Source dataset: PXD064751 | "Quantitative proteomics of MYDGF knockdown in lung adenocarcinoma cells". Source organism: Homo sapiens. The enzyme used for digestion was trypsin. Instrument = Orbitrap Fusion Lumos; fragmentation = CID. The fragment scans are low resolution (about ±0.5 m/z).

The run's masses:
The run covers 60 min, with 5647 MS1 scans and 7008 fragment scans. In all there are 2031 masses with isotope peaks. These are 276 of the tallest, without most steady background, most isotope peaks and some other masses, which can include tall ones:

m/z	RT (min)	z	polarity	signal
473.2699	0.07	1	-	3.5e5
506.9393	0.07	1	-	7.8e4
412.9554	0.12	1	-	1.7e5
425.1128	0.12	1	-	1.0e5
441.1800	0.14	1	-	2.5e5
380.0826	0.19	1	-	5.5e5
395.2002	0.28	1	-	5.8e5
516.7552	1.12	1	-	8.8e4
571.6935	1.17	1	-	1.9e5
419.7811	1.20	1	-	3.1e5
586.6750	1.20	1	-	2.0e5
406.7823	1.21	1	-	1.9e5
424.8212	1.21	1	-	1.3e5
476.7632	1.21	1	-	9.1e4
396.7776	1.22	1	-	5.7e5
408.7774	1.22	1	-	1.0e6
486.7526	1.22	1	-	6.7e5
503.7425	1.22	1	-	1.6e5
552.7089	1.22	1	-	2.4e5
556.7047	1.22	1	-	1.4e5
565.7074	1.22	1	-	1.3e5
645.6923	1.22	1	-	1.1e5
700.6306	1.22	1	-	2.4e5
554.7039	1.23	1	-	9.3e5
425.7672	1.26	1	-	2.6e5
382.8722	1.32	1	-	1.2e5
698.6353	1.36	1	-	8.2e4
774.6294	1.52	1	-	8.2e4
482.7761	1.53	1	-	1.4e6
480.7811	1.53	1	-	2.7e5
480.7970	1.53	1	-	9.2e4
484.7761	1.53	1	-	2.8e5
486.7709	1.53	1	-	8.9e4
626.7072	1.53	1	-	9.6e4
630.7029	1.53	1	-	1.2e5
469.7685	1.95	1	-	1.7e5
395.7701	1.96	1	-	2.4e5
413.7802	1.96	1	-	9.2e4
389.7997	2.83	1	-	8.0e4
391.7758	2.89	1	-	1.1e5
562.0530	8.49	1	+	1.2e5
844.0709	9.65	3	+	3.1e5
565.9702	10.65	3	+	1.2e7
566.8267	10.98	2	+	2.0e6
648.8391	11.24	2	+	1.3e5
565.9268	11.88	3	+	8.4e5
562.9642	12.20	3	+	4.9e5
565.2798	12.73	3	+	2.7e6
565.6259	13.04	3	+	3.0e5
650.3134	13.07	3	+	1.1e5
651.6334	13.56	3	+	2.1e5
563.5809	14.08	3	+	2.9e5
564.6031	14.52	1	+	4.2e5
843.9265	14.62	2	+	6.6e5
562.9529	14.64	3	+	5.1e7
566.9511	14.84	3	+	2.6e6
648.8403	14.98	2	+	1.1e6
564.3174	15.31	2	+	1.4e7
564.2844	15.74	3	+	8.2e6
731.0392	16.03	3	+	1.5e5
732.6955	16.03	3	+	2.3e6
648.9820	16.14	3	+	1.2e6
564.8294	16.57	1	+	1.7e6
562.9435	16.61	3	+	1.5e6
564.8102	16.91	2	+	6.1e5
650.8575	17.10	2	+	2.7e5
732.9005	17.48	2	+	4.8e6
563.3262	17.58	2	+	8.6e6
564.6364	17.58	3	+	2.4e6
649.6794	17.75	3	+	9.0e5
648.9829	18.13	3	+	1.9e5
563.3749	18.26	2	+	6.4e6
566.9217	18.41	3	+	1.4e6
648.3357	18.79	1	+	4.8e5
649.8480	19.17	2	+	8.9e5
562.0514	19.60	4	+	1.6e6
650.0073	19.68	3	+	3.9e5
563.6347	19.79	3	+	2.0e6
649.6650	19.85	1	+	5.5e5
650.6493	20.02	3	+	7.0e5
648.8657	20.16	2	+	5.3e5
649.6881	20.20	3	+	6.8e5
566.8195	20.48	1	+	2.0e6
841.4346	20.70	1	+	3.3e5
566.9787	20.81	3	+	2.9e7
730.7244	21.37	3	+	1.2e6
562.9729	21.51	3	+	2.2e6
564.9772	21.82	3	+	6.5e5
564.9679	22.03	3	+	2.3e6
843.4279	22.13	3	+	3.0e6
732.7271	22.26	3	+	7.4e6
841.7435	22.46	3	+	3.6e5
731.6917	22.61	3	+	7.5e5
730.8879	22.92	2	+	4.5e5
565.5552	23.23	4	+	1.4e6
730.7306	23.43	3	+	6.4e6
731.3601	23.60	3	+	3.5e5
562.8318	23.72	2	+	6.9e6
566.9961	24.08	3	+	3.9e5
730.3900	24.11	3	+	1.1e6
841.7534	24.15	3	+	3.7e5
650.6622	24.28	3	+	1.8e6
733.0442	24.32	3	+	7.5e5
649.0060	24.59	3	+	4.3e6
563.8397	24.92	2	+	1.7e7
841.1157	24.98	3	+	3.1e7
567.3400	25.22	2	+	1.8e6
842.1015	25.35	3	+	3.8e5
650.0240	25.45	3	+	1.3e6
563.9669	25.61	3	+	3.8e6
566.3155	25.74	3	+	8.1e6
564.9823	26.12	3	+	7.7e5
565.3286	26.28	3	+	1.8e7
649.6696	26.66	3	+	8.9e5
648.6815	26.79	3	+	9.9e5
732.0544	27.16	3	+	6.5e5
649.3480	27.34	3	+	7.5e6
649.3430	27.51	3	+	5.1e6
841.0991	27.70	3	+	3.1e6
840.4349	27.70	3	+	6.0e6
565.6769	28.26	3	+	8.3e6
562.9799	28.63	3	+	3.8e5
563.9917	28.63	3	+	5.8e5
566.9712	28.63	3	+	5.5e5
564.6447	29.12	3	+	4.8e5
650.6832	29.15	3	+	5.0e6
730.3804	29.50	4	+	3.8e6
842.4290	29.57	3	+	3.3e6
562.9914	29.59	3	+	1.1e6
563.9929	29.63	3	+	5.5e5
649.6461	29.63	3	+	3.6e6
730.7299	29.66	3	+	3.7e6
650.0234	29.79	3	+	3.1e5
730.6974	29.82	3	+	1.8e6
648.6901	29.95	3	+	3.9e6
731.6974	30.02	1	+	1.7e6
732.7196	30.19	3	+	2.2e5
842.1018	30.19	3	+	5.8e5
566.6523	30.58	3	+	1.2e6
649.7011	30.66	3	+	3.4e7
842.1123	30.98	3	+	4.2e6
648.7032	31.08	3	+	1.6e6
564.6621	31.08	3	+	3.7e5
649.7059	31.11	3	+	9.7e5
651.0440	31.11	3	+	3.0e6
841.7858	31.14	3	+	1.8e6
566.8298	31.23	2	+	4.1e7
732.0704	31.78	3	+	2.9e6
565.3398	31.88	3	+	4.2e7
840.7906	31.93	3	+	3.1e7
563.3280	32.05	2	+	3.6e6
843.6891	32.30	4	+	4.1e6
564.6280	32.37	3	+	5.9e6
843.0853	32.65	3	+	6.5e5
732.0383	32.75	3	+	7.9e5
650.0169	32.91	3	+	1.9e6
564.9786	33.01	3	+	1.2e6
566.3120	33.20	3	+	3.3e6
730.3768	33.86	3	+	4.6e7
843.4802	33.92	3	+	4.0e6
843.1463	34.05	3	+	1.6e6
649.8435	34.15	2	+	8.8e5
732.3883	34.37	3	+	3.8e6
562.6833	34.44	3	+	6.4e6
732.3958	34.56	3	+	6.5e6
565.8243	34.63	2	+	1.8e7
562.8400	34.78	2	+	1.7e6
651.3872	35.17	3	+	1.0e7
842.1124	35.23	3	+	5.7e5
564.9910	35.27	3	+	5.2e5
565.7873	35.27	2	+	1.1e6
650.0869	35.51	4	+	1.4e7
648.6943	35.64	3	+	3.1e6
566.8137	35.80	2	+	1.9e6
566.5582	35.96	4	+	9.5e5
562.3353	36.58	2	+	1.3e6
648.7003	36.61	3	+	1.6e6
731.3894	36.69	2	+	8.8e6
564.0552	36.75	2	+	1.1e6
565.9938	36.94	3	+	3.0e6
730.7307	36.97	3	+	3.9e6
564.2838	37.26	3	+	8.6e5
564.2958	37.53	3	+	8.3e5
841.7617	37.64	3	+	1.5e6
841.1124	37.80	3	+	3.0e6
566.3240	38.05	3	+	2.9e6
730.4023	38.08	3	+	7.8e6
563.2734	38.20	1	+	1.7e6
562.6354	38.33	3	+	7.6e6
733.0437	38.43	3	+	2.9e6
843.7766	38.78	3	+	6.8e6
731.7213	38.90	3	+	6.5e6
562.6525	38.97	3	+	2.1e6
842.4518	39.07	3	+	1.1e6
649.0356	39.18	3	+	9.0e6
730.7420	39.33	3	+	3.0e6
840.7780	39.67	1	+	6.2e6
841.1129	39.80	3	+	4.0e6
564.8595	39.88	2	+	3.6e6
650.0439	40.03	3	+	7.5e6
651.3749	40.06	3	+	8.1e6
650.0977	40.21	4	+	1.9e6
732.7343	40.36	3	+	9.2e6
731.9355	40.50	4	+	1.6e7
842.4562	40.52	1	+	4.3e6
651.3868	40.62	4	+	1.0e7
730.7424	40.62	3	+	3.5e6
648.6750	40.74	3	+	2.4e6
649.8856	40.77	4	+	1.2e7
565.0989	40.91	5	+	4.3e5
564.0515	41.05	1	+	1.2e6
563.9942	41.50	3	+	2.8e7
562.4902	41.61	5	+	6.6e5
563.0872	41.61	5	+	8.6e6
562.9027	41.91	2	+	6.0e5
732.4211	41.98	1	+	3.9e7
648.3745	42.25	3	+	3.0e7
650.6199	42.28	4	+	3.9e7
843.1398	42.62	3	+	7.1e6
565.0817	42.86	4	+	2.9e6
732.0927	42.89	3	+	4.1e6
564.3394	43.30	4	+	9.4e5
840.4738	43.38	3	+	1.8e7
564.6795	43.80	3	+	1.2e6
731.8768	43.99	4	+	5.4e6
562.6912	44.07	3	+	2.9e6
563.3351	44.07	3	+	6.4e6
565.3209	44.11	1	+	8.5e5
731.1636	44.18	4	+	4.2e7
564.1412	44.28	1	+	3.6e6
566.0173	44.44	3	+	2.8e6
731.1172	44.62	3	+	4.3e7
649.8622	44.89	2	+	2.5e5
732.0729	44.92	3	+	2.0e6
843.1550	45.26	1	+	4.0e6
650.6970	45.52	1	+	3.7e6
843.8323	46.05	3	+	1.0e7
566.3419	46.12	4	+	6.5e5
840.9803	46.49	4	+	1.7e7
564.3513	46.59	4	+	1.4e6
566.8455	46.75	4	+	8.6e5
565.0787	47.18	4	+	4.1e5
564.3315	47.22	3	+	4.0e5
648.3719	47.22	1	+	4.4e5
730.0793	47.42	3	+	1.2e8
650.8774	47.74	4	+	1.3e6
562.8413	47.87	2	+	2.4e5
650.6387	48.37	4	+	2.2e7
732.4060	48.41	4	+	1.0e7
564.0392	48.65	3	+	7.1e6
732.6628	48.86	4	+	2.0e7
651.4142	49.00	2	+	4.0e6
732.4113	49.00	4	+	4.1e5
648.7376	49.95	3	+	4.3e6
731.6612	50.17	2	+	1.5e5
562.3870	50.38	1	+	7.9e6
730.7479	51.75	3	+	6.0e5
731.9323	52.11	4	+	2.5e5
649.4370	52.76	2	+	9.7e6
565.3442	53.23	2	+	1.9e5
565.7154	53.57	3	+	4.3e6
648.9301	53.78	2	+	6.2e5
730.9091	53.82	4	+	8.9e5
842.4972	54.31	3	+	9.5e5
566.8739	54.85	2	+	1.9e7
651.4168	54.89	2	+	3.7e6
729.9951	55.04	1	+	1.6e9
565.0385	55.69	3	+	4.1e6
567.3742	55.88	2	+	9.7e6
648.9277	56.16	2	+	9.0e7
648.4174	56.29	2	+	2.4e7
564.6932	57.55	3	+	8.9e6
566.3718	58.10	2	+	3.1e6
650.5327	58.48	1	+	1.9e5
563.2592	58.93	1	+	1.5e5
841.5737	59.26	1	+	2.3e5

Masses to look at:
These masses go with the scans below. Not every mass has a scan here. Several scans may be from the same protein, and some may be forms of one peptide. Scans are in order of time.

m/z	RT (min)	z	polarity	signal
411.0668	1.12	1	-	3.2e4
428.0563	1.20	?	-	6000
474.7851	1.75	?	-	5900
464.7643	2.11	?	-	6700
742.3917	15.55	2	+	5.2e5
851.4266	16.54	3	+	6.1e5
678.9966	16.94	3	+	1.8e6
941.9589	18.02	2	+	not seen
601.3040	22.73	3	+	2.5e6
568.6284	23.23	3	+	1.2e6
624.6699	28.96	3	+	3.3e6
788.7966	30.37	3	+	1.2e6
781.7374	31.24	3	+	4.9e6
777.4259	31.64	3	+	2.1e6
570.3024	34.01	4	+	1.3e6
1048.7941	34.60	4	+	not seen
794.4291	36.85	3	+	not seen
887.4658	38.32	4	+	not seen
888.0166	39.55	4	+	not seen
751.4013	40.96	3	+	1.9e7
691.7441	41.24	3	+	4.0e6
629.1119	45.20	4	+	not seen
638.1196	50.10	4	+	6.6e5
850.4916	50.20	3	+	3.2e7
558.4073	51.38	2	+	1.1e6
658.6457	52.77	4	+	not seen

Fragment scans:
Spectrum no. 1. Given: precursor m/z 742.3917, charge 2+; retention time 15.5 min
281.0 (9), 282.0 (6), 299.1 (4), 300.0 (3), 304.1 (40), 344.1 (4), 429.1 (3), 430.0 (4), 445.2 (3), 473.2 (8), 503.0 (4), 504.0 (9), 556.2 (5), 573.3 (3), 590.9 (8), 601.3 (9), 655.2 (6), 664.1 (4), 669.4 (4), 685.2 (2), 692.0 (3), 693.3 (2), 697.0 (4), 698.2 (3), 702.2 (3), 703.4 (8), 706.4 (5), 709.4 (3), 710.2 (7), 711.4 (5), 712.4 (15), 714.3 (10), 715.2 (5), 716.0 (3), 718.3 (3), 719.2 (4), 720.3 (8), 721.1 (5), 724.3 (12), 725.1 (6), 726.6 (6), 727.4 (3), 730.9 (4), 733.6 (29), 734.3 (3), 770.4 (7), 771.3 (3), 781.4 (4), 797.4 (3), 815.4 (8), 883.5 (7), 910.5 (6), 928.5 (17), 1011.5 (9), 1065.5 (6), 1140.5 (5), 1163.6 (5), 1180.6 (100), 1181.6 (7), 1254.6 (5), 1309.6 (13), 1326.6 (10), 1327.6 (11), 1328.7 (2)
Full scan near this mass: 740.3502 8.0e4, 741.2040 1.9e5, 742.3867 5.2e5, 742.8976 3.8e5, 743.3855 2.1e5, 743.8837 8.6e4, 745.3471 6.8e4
Peptide call: [TMT6plex]-NEQLTLHDER
Certainty: firm
Competing matches: nothing close
From: Protein LTV1 homolog (LTV1, Q96GA3)
Annotated peaks: 1180.6 = b8; 304.1 = y2; 733.6 = p-H2O++; 928.5 = b6; 1309.6 = b9; 714.3 = b4; 1011.5 = y8; 601.3 = b3; 815.4 = b5; 473.2 = b2; 770.4 = y6; 883.5 = y7; 1181.6 = b8 isotope; 1065.5 = b7; 910.5 = b6-H2O; 1140.5 = y9; 1163.6 = b8-NH3; 556.2 = y4; 715.2 = b4 isotope; 669.4 = y5; 344.1 = b1; 797.4 = b5-H2O; 445.2 = a2; 573.3 = a3; 771.3 = y6 isotope

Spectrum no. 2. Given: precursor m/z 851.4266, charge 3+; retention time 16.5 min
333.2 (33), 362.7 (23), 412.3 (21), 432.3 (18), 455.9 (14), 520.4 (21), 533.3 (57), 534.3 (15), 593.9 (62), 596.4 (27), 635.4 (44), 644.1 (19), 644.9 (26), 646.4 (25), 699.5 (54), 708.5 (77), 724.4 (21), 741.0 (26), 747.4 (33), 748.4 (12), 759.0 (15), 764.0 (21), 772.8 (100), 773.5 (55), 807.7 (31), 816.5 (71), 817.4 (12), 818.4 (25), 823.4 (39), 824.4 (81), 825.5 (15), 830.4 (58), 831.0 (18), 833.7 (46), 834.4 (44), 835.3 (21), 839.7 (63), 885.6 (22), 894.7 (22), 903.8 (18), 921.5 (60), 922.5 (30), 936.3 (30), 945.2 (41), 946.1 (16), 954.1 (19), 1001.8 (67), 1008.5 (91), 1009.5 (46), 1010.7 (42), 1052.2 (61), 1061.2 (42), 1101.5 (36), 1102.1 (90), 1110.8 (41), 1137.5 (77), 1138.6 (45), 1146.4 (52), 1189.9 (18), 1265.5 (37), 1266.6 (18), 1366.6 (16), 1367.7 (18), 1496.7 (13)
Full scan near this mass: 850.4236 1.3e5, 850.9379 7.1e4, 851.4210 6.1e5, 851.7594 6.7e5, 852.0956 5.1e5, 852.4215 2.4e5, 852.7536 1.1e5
Peptide call: [TMT6plex]-AGTHQVSM[Oxidation]ETQESSSTLTVASR
Certainty: firm
Competing matches: nothing close
From: A-kinase anchor protein 10, mitochondrial (AKAP10, O43572)
Annotated peaks: 772.8 = b12++; 1008.5 = y10; 708.5 = b11++; 1137.5 = y11; 816.5 = b13++; 593.9 = b9++; 921.5 = y9; 533.3 = y5; 699.5 = b11-H2O++; 1146.4 = b20++; 1009.5 = y10 isotope; 1138.6 = y11 isotope; 834.4 = y8; 1061.2 = b18++; 1110.8 = b19++; 823.4 = b6; 1265.5 = y12; 333.2 = y3; 747.4 = y7; 922.5 = y9 isotope; 596.4 = b4; 646.4 = y6; 362.7 = b5++; 835.3 = y8 isotope; 764.0 = b12-H2O++; 412.3 = b6++; 724.4 = b5; 954.1 = b16++; 1189.9 = b21++; 1266.6 = y12 isotope; 903.8 = b15++; 432.3 = y4; 1366.6 = y13; 534.3 = y5 isotope; 455.9 = b7++

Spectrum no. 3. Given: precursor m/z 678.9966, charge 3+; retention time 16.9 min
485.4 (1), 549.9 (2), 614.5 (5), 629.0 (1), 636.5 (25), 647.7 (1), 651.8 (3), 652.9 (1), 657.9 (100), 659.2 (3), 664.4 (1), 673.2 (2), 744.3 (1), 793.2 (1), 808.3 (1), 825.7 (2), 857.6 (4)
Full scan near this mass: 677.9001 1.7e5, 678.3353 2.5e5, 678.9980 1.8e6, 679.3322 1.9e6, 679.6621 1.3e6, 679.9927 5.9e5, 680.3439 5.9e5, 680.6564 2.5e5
Peptide call: [TMT6plex]-VRPEEEEEPLM[Oxidation]EM[Oxidation]R
Certainty: good
Competing matches: nothing close
From: GPI ethanolamine phosphate transferase 3, catalytic subunit (PIGO, Q8TEQ8)
Annotated peaks: 614.5 = b8++; 857.6 = b12++; 549.9 = b7++

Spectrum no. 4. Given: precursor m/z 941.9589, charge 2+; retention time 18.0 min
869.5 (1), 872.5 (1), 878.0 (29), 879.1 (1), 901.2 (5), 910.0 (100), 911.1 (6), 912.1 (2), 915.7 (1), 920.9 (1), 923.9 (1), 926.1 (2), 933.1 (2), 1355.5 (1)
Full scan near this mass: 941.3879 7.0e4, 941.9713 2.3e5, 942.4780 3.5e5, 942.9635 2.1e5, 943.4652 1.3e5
Peptide call: [TMT6plex]-NAINTEM[Oxidation]YHEIM[Oxidation]R
Certainty: tentative
Competing matches: nothing close
From: Enoyl-CoA delta isomerase 2 (ECI2, O75521), if the peptide is right
Annotated peaks: 933.1 = p-H2O++; 872.5 = b6

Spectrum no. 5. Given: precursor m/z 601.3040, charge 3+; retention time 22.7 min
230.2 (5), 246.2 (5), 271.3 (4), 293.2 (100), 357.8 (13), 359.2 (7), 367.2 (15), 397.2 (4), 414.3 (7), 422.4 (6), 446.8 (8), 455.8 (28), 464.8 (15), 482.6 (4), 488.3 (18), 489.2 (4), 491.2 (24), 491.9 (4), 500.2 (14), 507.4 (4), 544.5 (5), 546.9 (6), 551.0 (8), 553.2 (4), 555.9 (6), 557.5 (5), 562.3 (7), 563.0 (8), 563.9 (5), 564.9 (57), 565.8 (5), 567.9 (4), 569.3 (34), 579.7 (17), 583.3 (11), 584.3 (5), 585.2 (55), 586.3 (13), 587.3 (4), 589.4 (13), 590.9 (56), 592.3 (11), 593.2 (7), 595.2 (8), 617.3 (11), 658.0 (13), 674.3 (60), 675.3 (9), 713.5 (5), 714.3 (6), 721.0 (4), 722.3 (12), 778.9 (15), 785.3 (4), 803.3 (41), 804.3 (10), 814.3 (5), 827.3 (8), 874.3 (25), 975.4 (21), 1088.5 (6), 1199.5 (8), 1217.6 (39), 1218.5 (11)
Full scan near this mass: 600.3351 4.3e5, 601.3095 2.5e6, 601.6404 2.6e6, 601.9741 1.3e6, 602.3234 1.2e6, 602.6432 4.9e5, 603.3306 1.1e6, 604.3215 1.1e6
Peptide call: [TMT6plex]-HW[Dioxidation]ELTAEGEEIAR
Certainty: good
Competing matches: nothing close
From: Phenylalanine--tRNA ligase alpha subunit (FARSA, Q9Y285)
Annotated peaks: 293.2 = b2++; 674.3 = y6; 564.9 = b7++; 585.2 = b2; 803.3 = y7; 1217.6 = y11; 874.3 = y8; 491.2 = b6-H2O++; 975.4 = y9; 488.3 = y4; 464.8 = b5++; 367.2 = b1; 778.9 = b11++; 500.2 = b6++; 357.8 = b3++; 658.0 = b9++; 586.3 = b2 isotope; 722.3 = b10++; 1218.5 = y11 isotope; 617.3 = y5; 804.3 = y7 isotope; 675.3 = y6 isotope; 827.3 = b4; 595.2 = p-H2O+++; 1199.5 = y11-H2O; 414.3 = b4++; 359.2 = y3; 714.3 = b3; 555.9 = b7-H2O++; 1088.5 = y10; 814.3 = b12++; 246.2 = y2; 489.2 = y4 isotope; 785.3 = y7-H2O

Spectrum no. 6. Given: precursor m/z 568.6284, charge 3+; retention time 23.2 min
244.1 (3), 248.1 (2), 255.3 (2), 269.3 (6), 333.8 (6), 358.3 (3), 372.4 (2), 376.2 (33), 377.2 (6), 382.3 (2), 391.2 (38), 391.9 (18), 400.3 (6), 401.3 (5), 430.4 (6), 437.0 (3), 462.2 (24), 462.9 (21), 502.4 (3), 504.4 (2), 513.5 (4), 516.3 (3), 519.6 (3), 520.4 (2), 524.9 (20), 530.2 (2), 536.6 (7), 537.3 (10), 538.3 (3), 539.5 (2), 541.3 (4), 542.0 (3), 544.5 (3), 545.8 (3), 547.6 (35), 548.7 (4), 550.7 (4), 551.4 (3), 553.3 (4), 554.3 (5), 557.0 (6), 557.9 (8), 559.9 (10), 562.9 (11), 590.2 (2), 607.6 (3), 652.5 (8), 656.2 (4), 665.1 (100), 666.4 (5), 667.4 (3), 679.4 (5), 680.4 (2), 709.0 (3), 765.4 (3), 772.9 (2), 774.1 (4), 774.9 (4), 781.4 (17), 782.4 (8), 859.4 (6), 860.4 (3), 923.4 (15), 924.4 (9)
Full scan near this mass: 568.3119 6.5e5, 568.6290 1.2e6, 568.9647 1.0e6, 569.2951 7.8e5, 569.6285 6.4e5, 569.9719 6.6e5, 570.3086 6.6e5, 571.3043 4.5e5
Peptide call: [TMT6plex]-VAHEDPM[Oxidation]YDIIR
Certainty: firm
Competing matches: nothing close
From: Retinitis pigmentosa 9 protein (RP9, Q8TA86)
Annotated peaks: 391.2 = b5++; 462.2 = y7++; 781.4 = b5; 923.4 = y7; 562.9 = p-H2O+++; 537.3 = b3; 924.4 = y7 isotope; 782.4 = b5 isotope; 400.3 = b2; 679.4 = y5; 666.4 = b4; 538.3 = b3 isotope; 516.3 = y4; 667.4 = b4 isotope; 680.4 = y5 isotope

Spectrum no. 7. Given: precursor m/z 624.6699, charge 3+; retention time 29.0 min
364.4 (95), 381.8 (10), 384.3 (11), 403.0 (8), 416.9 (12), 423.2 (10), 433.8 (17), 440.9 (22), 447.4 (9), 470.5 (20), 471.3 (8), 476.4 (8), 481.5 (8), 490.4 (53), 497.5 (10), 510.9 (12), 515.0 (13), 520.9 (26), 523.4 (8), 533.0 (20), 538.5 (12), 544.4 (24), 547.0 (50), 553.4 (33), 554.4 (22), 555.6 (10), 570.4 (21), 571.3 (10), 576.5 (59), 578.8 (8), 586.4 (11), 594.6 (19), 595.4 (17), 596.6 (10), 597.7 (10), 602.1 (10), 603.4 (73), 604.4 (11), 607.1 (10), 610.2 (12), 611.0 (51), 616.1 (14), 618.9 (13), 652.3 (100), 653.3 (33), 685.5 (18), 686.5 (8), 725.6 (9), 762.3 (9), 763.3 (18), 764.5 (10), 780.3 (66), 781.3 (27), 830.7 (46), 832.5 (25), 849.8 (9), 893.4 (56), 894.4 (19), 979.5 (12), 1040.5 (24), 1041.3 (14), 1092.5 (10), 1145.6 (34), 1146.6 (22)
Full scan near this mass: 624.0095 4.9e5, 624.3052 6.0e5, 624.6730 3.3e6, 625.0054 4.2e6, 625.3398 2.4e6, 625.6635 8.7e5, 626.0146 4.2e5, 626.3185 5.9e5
Peptide call: VIK[TMT6plex]DFM[Oxidation]IQGGDFTR
Certainty: firm
Competing matches: nothing close
From: Peptidyl-prolyl cis-trans isomerase B (PPIB, P23284)
Annotated peaks: 652.3 = y6; 780.3 = y7; 893.4 = y8; 490.4 = b6++; 611.0 = b8++; 547.0 = b7++; 830.7 = y12++; 653.3 = y6 isotope; 553.4 = b3-NH3; 781.3 = y7 isotope; 520.9 = y9++; 832.5 = b5; 1040.5 = y9; 570.4 = b3; 594.6 = y10++; 894.4 = y8 isotope; 685.5 = b4; 1041.3 = y9 isotope; 618.9 = p-H2O+++; 979.5 = b6; 416.9 = b5++; 571.3 = b3 isotope; 423.2 = y3; 1092.5 = b7; 725.6 = b11++; 447.4 = y8++; 686.5 = b4 isotope

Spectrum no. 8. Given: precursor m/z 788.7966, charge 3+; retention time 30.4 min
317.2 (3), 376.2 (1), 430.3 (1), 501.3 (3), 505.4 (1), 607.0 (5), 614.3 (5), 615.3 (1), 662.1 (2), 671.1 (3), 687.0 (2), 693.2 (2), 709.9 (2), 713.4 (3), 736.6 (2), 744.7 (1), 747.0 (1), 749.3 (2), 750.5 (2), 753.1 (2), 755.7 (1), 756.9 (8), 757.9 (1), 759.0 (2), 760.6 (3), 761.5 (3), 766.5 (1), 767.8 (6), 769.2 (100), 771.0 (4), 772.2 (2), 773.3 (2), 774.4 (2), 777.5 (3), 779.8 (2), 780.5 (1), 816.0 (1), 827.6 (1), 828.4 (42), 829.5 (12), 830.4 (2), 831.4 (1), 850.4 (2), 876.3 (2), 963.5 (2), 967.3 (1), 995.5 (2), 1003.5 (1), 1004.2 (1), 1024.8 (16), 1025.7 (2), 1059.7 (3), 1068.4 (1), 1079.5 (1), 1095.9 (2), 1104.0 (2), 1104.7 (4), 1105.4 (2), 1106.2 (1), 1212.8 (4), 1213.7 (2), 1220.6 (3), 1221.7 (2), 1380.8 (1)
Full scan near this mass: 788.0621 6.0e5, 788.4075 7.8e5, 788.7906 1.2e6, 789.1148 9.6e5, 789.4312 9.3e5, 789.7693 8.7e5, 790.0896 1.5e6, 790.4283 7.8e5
Peptide call: [TMT6plex]-EAAIVDPVQPQK[TMT6plex]VVDAAR
Certainty: firm
Competing matches: nothing close
From: Hydroxyacylglutathione hydrolase, mitochondrial (HAGH, Q16775)
Annotated peaks: 769.2 = y12++; 828.4 = b6; 1024.8 = b15++; 829.5 = b6 isotope; 614.3 = b4; 607.0 = y9++; 1212.8 = y9; 671.1 = y10++; 317.2 = y3; 501.3 = b3; 713.4 = b5; 1213.7 = y9 isotope; 615.3 = b4 isotope

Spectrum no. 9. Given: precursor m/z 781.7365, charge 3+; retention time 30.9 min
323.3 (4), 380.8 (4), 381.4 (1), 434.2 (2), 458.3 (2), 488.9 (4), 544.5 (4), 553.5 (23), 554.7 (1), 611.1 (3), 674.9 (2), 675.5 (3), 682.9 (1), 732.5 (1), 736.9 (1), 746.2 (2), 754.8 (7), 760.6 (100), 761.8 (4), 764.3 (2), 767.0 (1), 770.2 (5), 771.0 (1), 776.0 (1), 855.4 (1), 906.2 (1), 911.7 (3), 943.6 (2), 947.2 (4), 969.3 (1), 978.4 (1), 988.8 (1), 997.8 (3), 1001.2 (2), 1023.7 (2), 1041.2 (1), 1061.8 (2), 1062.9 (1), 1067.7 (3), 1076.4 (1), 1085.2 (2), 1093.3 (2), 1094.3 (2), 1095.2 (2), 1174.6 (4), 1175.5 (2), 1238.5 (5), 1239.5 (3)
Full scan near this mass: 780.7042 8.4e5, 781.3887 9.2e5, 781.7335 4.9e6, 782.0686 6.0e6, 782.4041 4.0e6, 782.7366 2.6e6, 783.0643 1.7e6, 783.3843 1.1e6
Peptide call: [TMT6plex]-IDINM[Oxidation]SGFN[Deamidated]ETDDLK[TMT6plex]R
Certainty: good
Competing matches: [TMT6plex]-IDIN[Deamidated]M[Oxidation]SGFNETDDLK[TMT6plex]R (speculative)
From: Plastin-3 (PLS3, P13797)
Annotated peaks under the best match: 760.6 = y4; 1238.5 = b9; 761.8 = y4 isotope; 380.8 = y4++; 323.3 = y3++; 1239.5 = b9 isotope; 458.3 = b2; 943.6 = y14++; 1001.2 = y15++

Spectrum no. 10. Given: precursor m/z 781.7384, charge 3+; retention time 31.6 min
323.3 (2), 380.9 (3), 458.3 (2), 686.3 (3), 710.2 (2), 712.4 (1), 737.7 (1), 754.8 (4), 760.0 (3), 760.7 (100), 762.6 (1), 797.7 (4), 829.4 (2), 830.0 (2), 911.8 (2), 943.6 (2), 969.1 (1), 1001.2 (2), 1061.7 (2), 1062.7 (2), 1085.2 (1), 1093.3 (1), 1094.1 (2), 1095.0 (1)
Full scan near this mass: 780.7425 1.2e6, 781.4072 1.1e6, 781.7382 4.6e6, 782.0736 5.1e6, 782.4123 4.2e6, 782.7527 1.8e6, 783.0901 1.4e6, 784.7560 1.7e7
Same precursor as scan 9. A modification may sit on another residue here, which would move the fragments between the two sites. Recurring here: scan 9's y4, y4++ and y14++.
Peptide call: [TMT6plex]-IDIN[Deamidated]M[Oxidation]SGFNETDDLK[TMT6plex]R
Certainty: good
Competing matches: nothing close
From: Plastin-3 (PLS3, P13797)
Annotated peaks: 760.7 = y4; 686.3 = b4; 380.9 = y4++; 943.6 = y14++

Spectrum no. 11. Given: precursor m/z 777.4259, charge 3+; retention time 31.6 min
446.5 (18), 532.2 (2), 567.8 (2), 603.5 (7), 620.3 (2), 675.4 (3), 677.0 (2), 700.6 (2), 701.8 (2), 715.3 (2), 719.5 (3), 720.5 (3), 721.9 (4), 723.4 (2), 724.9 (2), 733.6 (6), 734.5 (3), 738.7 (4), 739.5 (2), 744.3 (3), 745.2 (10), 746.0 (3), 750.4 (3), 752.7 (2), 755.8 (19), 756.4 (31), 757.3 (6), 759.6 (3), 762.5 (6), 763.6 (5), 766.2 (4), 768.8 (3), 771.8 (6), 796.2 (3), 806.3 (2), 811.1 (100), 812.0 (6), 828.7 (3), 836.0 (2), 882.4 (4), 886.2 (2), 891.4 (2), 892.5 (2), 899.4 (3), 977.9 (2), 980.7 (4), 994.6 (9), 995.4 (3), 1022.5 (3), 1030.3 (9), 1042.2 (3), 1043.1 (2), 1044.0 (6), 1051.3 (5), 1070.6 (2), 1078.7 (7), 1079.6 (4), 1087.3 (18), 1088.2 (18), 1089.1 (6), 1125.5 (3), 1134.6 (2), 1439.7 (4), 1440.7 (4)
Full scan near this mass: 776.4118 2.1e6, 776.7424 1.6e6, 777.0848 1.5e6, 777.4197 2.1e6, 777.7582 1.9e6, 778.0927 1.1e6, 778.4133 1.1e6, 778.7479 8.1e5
Peptide call: [TMT6plex]-INVYYNEAAGN[Deamidated]K[TMT6plex]YVPR
Certainty: firm
Competing matches: nothing close
From: Tubulin beta-2A chain (TUBB2A, Q13885)
Annotated peaks: 446.5 = y5++; 1030.3 = b14++; 994.6 = y15++; 1078.7 = b15++; 603.5 = y9++; 980.7 = b13++; 1439.7 = b11; 1440.7 = b11 isotope; 882.4 = b5; 719.5 = b4; 1125.5 = b7; 891.4 = y5; 1134.6 = y8

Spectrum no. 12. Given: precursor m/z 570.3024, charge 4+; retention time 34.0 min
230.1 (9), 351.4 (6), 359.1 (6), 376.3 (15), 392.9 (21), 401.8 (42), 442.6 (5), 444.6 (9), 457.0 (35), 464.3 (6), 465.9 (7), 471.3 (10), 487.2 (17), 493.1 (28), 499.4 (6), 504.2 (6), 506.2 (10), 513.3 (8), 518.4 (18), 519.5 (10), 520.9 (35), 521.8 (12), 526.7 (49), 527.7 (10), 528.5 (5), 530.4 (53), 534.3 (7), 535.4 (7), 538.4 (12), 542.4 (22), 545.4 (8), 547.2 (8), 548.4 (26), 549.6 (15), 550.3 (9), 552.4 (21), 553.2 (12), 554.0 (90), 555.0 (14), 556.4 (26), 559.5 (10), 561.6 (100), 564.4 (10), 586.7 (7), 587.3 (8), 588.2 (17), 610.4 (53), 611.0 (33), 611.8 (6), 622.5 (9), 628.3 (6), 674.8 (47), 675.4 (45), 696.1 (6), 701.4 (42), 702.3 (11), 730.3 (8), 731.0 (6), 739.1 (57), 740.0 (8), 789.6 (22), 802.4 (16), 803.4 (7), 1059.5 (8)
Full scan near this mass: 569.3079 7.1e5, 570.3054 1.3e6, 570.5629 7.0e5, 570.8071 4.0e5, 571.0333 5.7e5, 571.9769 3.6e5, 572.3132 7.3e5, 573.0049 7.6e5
Peptide call: [TMT6plex]-DQDLTQEIAM[Oxidation]EHFVK[TMT6plex]
Certainty: firm
Competing matches: nothing close
From: A-kinase anchor protein 8-like (AKAP8L, Q9ULX6)
Annotated peaks: 554.0 = y7++; 739.1 = y10++; 610.4 = y8++; 530.4 = b7++; 526.7 = y11+++; 674.8 = y9++; 701.4 = b4; 493.1 = y10+++; 789.6 = y11++; 518.4 = y6++; 588.2 = b3; 802.4 = b5; 376.3 = y1; 702.3 = b4 isotope; 564.4 = y12+++; 622.5 = y3 or b9++; 1059.5 = b7; 586.7 = b8++; 803.4 = b5 isotope; 696.1 = b10++; 359.1 = y1-NH3

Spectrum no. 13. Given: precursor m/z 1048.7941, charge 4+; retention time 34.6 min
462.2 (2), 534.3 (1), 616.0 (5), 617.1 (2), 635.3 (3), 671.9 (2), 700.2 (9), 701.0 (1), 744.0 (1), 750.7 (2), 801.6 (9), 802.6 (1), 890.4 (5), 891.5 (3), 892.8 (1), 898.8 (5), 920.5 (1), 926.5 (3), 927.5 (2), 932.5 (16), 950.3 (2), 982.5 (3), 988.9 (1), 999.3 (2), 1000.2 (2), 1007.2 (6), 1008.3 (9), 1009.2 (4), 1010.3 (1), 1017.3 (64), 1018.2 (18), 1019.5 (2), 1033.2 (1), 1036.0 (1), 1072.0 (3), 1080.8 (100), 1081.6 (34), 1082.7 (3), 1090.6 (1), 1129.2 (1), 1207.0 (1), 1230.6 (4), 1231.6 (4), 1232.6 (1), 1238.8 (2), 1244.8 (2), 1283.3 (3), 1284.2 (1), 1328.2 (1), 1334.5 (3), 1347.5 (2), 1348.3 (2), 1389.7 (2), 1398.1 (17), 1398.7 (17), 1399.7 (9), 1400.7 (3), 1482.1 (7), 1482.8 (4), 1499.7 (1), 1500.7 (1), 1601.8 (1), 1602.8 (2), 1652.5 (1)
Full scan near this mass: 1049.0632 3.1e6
Peptide call: [TMT6plex]-GTAAENK[TMT6plex]ENLDPSNLM[Oxidation]PPPNQTPAPDQPFALSTVR
Certainty: good
Competing matches: nothing close
From: Holocytochrome c-type synthase (HCCS, P53701)
Annotated peaks: 1080.8 = b16++; 1017.3 = y19++; 1398.7 = y13; 1398.1 = b22++; 801.6 = b11++; 700.2 = y13++; 1399.7 = y13 isotope; 1008.3 = y19-H2O++ or y19-NH3++; 1482.1 = b24++; 1007.2 = b15++; 616.0 = y11++; 890.4 = y8; 1230.6 = y11; 1231.6 = y11 isotope; 1482.8 = y14-NH3; 1283.3 = b20++; 891.5 = y8 isotope; 1347.5 = b21++

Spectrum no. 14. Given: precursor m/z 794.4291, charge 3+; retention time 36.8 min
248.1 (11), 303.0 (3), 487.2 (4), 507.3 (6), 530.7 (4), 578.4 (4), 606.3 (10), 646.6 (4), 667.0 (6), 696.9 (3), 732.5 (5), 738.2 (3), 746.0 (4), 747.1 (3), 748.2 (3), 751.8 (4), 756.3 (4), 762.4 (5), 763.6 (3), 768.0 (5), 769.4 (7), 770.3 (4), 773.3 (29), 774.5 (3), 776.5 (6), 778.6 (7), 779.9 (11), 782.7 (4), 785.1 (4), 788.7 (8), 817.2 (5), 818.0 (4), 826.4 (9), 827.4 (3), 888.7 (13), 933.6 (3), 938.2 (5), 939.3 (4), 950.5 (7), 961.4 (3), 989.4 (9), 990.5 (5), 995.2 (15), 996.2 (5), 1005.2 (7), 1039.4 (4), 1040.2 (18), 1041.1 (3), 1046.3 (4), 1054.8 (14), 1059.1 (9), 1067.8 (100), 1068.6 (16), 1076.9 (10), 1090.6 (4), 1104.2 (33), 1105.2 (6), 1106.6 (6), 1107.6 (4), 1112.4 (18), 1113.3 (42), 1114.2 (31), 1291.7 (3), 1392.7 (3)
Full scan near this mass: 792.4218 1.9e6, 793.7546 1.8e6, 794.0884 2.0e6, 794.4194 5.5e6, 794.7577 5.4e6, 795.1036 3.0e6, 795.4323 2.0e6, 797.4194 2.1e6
Peptide call: [TMT6plex]-YNVYGYTGQGVFSNVVRAR selected as M+2
Certainty: tentative
Competing matches: nothing close
From: Serine/threonine-protein kinase PRP4 homolog (PRP4K, Q13523), if the peptide is right
Annotated peaks: 1067.8 = b17++; 606.3 = b3; 826.4 = b5; 989.4 = b6 or b16++; 769.4 = b4; 667.0 = b10++; 507.3 = b2; 770.3 = b4 isotope; 1090.6 = b7; 578.4 = a3; 827.4 = b5 isotope

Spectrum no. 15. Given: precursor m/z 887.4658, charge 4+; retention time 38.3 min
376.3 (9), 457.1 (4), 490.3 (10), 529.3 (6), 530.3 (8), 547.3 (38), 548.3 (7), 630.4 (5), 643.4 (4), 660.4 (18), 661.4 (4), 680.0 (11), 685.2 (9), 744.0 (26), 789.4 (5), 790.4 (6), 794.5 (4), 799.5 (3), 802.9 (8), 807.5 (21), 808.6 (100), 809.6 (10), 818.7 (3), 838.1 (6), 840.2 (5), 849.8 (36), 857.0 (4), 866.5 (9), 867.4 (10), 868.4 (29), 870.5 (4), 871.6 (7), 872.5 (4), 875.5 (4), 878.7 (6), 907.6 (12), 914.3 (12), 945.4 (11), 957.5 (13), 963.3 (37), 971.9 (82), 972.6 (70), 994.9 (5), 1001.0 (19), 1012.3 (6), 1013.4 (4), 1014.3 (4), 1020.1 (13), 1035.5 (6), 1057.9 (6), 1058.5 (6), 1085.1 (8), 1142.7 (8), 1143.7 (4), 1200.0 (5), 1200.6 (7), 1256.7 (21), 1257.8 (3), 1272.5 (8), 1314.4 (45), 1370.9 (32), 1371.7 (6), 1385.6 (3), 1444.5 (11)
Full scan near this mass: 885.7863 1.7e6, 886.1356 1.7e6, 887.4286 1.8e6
Peptide call: [TMT6plex]-DLK[TMT6plex]IESDVQEPTEPEDDLDIM[Oxidation]LGNK[TMT6plex]
Certainty: firm
Competing matches: nothing close
From: Eukaryotic translation initiation factor 2 subunit 2 (EIF2S2, P20042)
Annotated peaks: 808.6 = b10++; 971.9 = b13++; 1314.4 = b19++; 547.3 = y3; 1370.9 = b20++; 744.0 = b9++; 807.5 = y5; 1256.7 = b18++; 660.4 = y4; 957.5 = y15-H2O++; 907.6 = b12++; 1444.5 = b21++; 680.0 = b8++; 490.3 = y2; 867.4 = y13++; 376.3 = y1; 1085.1 = b15++; 1142.7 = b16++; 802.9 = y12++; 530.3 = y3-NH3; 548.3 = y3 isotope; 1035.5 = y7; 790.4 = y5-NH3; 1200.0 = b17++; 630.4 = b7++; 789.4 = y5-H2O; 661.4 = y4 isotope; 643.4 = y4-NH3; 857.0 = b11++

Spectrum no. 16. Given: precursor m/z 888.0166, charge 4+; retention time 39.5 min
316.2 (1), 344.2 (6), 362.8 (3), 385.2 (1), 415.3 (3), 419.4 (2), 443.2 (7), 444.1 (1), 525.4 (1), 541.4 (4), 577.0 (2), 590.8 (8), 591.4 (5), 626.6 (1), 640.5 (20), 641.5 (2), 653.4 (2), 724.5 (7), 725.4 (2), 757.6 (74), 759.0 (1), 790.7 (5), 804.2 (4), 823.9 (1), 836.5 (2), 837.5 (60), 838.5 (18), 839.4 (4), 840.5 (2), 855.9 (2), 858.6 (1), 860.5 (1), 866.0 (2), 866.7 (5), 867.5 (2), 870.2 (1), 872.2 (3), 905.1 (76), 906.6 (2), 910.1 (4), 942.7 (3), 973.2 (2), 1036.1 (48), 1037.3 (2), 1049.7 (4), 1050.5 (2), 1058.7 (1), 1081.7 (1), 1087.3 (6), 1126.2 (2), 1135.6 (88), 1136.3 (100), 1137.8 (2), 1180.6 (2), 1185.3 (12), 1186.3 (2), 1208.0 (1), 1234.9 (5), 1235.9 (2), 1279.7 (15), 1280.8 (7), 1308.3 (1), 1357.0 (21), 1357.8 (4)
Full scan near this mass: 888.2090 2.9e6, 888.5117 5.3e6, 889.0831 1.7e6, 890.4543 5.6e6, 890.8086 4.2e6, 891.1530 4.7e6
Peptide call: [TMT6plex]-VPVQALPM[Oxidation]VVPPQEPDK[TMT6plex]PPANVATTLPIR
Certainty: firm
Competing matches: nothing close
From: Ankyrin repeat domain-containing protein 17 (ANKRD17, O75179)
Annotated peaks: 1135.6 = y19++; 905.1 = y23+++; 757.6 = y19+++; 837.5 = b6; 1036.1 = y27-H2O+++; 1357.0 = y23++; 640.5 = b10++; 838.5 = b6 isotope; 1279.7 = b10; 1185.3 = y20++; 724.5 = b5; 1280.8 = b10 isotope; 1087.3 = y18++; 790.7 = y20+++; 1234.9 = y21++; 910.1 = y15++; 804.2 = y13++; 942.7 = y24+++; 577.0 = y11++; 725.4 = b5 isotope

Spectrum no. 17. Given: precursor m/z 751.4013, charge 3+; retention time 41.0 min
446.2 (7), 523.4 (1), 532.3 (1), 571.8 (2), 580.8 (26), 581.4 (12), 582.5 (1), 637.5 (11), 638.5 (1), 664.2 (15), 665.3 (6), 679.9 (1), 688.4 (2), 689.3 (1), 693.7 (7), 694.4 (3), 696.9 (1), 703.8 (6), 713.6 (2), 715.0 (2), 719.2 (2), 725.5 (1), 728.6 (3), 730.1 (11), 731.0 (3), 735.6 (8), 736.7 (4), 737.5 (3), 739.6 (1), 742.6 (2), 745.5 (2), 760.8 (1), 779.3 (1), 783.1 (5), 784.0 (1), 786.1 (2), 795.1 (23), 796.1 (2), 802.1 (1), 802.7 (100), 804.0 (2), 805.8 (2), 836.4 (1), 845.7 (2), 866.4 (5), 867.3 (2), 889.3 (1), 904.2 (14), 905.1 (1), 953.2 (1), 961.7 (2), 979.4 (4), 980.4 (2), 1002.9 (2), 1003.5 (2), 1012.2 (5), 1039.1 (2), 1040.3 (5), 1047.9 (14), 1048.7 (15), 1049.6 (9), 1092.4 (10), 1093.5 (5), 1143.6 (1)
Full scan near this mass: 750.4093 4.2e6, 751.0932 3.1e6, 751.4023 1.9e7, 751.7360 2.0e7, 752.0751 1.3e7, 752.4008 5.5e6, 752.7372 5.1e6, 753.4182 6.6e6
Peptide call: [TMT6plex]-TDLEK[TMT6plex]DIISDT[Dehydrated]SGDFR
Certainty: tentative
Competing matches: [TMT6plex]-TDLEK[TMT6plex]DIISDTSGD[Dehydrated]FR (speculative); [TMT6plex]-TDLEK[TMT6plex]DIISD[Dehydrated]TSGDFR (speculative); [TMT6plex]-TDLEK[TMT6plex]DIISDTS[Dehydrated]GDFR (speculative)
From: Annexin A2 (ANXA2, P07355) (or a close relative)
Annotated peaks under the best match: 580.8 = b6++; 795.1 = b10++; 664.2 = y6; 904.2 = y14++; 637.5 = b7++; 1092.4 = y10; 446.2 = b2; 665.3 = y6 isotope; 1093.5 = y10 isotope; 783.1 = y12++; 866.4 = y8; 979.4 = y9; 688.4 = b4; 867.3 = y8 isotope; 980.4 = y9 isotope; 689.3 = b4 isotope

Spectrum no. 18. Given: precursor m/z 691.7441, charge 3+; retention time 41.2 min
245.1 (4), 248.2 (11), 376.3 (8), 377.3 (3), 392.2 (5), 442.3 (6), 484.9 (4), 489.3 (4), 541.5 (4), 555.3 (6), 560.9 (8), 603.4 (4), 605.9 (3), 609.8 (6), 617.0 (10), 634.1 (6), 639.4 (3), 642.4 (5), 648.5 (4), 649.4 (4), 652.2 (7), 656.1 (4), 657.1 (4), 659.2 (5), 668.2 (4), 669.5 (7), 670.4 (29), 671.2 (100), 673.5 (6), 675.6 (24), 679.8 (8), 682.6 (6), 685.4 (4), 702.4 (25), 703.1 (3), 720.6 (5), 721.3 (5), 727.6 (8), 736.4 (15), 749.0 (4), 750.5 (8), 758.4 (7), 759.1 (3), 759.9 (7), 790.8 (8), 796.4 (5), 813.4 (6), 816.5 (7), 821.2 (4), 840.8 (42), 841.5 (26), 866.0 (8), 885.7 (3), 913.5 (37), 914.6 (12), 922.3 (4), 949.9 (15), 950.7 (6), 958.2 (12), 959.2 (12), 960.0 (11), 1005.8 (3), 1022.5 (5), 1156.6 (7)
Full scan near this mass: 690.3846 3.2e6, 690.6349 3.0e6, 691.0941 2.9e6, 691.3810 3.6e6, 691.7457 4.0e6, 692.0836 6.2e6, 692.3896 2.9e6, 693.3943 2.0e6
Peptide call: no peptide assigned

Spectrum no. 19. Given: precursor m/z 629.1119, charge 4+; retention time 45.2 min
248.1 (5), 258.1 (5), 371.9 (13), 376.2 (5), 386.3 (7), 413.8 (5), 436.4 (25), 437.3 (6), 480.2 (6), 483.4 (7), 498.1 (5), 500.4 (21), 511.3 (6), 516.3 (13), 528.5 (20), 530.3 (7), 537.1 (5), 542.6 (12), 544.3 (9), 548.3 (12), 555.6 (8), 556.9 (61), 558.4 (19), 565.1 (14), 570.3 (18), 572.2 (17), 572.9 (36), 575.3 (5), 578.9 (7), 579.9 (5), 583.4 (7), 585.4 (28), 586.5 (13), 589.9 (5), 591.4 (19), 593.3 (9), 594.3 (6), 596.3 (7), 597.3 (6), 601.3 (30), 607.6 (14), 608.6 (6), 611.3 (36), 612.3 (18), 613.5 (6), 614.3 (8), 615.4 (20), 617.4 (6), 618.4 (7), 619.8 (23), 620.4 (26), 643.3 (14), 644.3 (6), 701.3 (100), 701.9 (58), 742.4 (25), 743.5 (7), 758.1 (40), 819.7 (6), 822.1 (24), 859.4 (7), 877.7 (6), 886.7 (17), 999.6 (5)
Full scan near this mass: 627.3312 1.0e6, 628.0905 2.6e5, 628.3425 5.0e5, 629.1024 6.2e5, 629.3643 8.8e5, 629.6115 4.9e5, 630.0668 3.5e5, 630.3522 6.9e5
Peptide call: [TMT6plex]-AVATAVEQIYPFVFESRK[TMT6plex]
Certainty: firm
Competing matches: nothing close
From: TATA box-binding protein-like 1 (TBPL1, P62380)
Annotated peaks: 701.3 = y9++; 556.9 = b9++; 758.1 = y10++; 742.4 = b6; 436.4 = b7++; 822.1 = y11++; 619.8 = y8++; 615.4 = a5; 591.4 = y12+++; 572.2 = b4; 886.7 = y12++; 643.3 = b5; 544.3 = a4; 743.5 = b6 isotope; 644.3 = b5 isotope; 376.2 = y1; 999.6 = b8

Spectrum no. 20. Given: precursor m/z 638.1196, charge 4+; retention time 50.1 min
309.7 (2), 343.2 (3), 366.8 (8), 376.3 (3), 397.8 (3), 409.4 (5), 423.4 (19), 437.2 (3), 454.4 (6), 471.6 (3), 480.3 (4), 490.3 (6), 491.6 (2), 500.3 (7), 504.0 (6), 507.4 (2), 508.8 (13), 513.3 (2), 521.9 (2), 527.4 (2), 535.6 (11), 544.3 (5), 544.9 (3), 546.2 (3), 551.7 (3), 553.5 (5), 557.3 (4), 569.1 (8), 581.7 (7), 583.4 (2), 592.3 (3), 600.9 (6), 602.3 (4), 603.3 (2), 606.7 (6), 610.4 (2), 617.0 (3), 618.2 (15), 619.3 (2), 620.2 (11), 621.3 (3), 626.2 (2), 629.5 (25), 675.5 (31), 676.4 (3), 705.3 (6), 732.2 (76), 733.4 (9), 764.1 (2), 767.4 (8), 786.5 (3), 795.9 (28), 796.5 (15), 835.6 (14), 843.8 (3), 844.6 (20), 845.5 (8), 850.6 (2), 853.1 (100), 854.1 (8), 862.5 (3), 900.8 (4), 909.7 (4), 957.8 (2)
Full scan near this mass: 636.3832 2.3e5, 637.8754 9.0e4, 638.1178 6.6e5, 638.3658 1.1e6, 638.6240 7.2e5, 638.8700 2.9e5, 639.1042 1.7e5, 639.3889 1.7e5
Peptide call: [TMT6plex]-IFQNLNGALDEVVLK[TMT6plex]FDR
Certainty: firm
Competing matches: nothing close
From: Multifunctional procollagen lysine hydroxylase and glycosyltransferase LH3 (PLOD3, O60568)
Annotated peaks: 853.1 = y13++; 732.2 = b4 or y10++; 675.5 = y9++; 795.9 = y12++; 423.4 = b5++; 618.2 = b3; 508.8 = b7++; 490.3 = b2; 343.2 = b1; 437.2 = y3; 619.3 = b3 isotope

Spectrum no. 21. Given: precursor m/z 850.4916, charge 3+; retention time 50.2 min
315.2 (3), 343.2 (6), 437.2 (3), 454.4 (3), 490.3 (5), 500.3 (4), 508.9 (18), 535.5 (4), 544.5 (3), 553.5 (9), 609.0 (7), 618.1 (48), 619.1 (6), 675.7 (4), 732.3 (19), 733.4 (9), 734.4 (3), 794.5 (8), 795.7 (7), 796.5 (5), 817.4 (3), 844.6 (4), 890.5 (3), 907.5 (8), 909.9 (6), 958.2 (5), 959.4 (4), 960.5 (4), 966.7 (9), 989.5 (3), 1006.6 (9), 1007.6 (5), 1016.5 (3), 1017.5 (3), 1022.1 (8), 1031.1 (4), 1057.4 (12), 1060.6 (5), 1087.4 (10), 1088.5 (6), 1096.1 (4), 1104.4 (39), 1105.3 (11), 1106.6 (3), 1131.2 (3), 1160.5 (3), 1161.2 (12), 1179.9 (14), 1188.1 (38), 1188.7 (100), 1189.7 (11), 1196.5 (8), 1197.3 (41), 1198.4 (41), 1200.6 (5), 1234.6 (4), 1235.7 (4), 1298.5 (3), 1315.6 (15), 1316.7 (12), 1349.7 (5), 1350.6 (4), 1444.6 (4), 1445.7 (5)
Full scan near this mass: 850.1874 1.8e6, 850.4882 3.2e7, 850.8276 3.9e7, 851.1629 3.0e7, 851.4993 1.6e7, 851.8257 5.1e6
The same neutral mass as scan 20, in a different charge state and at about the same time. Recurring here: scan 20's b1, b2, b7++ and y3.
Peptide call: [TMT6plex]-IFQNLNGALDEVVLK[TMT6plex]FDR
Certainty: firm
Competing matches: nothing close
From: Multifunctional procollagen lysine hydroxylase and glycosyltransferase LH3 (PLOD3, O60568)
Annotated peaks: 618.1 = b3 or y8++; 1104.4 = y17++; 1188.1 = b17++; 732.3 = b4; 508.9 = b7++; 1315.6 = b10; 1179.9 = b17-NH3++; 1316.7 = b10 isotope; 1057.4 = b15++; 1087.4 = b8; 553.5 = y7++; 1006.6 = y6; 966.7 = y15++; 733.4 = b4 isotope; 794.5 = y4; 907.5 = y5; 343.2 = b1; 490.3 = b2; 1349.7 = y9; 1200.6 = b9; 1007.6 = y6 isotope; 1444.6 = b11; 1350.6 = y9 isotope; 1234.6 = y8; 1235.7 = y8 isotope; 1016.5 = b7; 890.5 = y5-NH3; 437.2 = y3; 315.2 = a1; 1017.5 = b7 isotope; 989.5 = y6-NH3

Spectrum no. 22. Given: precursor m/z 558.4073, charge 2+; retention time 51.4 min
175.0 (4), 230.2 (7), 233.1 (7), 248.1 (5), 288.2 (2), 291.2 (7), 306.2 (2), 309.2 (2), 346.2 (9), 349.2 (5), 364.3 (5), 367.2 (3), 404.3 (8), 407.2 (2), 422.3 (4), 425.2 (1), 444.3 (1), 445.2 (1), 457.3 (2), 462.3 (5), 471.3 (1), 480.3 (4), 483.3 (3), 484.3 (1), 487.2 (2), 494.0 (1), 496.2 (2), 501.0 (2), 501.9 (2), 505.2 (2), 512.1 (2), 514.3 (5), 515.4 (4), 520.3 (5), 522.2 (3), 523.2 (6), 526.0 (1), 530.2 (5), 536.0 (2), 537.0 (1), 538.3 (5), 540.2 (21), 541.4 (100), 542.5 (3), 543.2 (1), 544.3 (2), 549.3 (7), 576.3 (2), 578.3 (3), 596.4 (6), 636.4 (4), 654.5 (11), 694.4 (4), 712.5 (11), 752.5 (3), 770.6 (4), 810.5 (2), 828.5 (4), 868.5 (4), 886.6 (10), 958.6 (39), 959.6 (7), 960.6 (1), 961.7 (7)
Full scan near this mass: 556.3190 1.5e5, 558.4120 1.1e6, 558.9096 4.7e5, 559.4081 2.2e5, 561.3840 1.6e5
Peptide call: unknown

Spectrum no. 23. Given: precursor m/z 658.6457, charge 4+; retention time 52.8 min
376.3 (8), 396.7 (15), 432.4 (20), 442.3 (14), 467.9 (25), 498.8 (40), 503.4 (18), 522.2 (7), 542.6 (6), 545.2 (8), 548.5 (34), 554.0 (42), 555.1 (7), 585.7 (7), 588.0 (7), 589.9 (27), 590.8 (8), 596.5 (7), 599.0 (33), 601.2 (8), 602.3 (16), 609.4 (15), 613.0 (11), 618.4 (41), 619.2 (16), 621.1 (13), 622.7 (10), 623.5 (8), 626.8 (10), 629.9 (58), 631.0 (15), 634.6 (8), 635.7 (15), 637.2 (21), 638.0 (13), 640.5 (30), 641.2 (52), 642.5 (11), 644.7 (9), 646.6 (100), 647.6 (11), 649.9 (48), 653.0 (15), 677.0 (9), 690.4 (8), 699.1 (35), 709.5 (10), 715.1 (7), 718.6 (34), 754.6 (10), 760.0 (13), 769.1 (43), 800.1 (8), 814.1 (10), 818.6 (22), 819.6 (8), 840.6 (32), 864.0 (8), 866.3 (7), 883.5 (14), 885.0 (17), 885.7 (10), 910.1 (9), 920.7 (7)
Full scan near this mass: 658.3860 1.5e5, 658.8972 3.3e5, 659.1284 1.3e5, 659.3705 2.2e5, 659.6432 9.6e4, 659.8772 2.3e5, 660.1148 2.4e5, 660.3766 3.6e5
Peptide call: [TMT6plex]-QLALEVIVTLSETAAAM[Oxidation]LRK[TMT6plex]
Certainty: firm
Competing matches: nothing close
From: Importin-5 (IPO5, O00410)
Annotated peaks: 646.6 = b10-H2O++; 769.1 = y12++; 554.0 = y8++; 618.4 = y9++; 699.1 = b11++; 718.6 = y11++; 840.6 = b14-H2O++; 467.9 = y6++; 818.6 = y13++; 885.0 = b15++; 883.5 = b6; 814.1 = b13++; 376.3 = y1; 920.7 = b16++

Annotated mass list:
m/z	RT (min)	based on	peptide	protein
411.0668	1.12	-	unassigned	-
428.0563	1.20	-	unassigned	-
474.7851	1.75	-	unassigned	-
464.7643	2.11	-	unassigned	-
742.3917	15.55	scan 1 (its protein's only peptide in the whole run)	[TMT6plex]-NEQLTLHDER	LTV1 (rests on one peptide)
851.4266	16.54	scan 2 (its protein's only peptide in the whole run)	[TMT6plex]-AGTHQVSM[Oxidation]ETQESSSTLTVASR	AKAP10 (rests on one peptide)
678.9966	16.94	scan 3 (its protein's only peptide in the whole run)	[TMT6plex]-VRPEEEEEPLM[Oxidation]EM[Oxidation]R	PIGO (rests on one peptide)
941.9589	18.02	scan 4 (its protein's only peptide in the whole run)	[TMT6plex]-NAINTEM[Oxidation]YHEIM[Oxidation]R (uncertain)	ECI2, if the peptide is right (rests on one peptide)
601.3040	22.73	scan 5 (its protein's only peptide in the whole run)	[TMT6plex]-HW[Dioxidation]ELTAEGEEIAR	FARSA (rests on one peptide)
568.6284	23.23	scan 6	[TMT6plex]-VAHEDPM[Oxidation]YDIIR	RP9
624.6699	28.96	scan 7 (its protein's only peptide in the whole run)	VIK[TMT6plex]DFM[Oxidation]IQGGDFTR	PPIB (rests on one peptide)
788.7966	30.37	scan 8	[TMT6plex]-EAAIVDPVQPQK[TMT6plex]VVDAAR	HAGH
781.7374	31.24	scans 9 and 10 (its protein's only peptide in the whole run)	[TMT6plex]-IDINM[Oxidation]SGFN[Deamidated]ETDDLK[TMT6plex]R (site uncertain)	PLS3 (rests on one peptide)
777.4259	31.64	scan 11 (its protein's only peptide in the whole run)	[TMT6plex]-INVYYNEAAGN[Deamidated]K[TMT6plex]YVPR	TUBB2A (rests on one peptide)
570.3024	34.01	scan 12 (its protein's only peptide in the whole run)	[TMT6plex]-DQDLTQEIAM[Oxidation]EHFVK[TMT6plex]	AKAP8L (rests on one peptide)
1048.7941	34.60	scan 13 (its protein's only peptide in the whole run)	[TMT6plex]-GTAAENK[TMT6plex]ENLDPSNLM[Oxidation]PPPNQTPAPDQPFALSTVR	HCCS (rests on one peptide)
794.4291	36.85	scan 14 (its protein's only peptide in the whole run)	[TMT6plex]-YNVYGYTGQGVFSNVVRAR selected as M+2 (only a guess)	PRP4K, if the peptide is right (rests on one peptide)
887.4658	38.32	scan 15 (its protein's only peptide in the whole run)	[TMT6plex]-DLK[TMT6plex]IESDVQEPTEPEDDLDIM[Oxidation]LGNK[TMT6plex]	EIF2S2 (rests on one peptide)
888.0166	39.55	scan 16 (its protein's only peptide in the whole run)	[TMT6plex]-VPVQALPM[Oxidation]VVPPQEPDK[TMT6plex]PPANVATTLPIR	ANKRD17 (rests on one peptide)
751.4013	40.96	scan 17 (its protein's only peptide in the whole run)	[TMT6plex]-TDLEK[TMT6plex]DIISDT[Dehydrated]SGDFR (site uncertain)	ANXA2 (or a close relative) (rests on one peptide)
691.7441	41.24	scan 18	unassigned	-
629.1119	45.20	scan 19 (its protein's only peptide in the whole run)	[TMT6plex]-AVATAVEQIYPFVFESRK[TMT6plex]	TBPL1 (rests on one peptide)
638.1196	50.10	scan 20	[TMT6plex]-IFQNLNGALDEVVLK[TMT6plex]FDR	PLOD3
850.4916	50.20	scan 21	[TMT6plex]-IFQNLNGALDEVVLK[TMT6plex]FDR	PLOD3
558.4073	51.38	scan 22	unassigned	-
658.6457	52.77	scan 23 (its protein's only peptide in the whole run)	[TMT6plex]-QLALEVIVTLSETAAAM[Oxidation]LRK[TMT6plex]	IPO5 (rests on one peptide)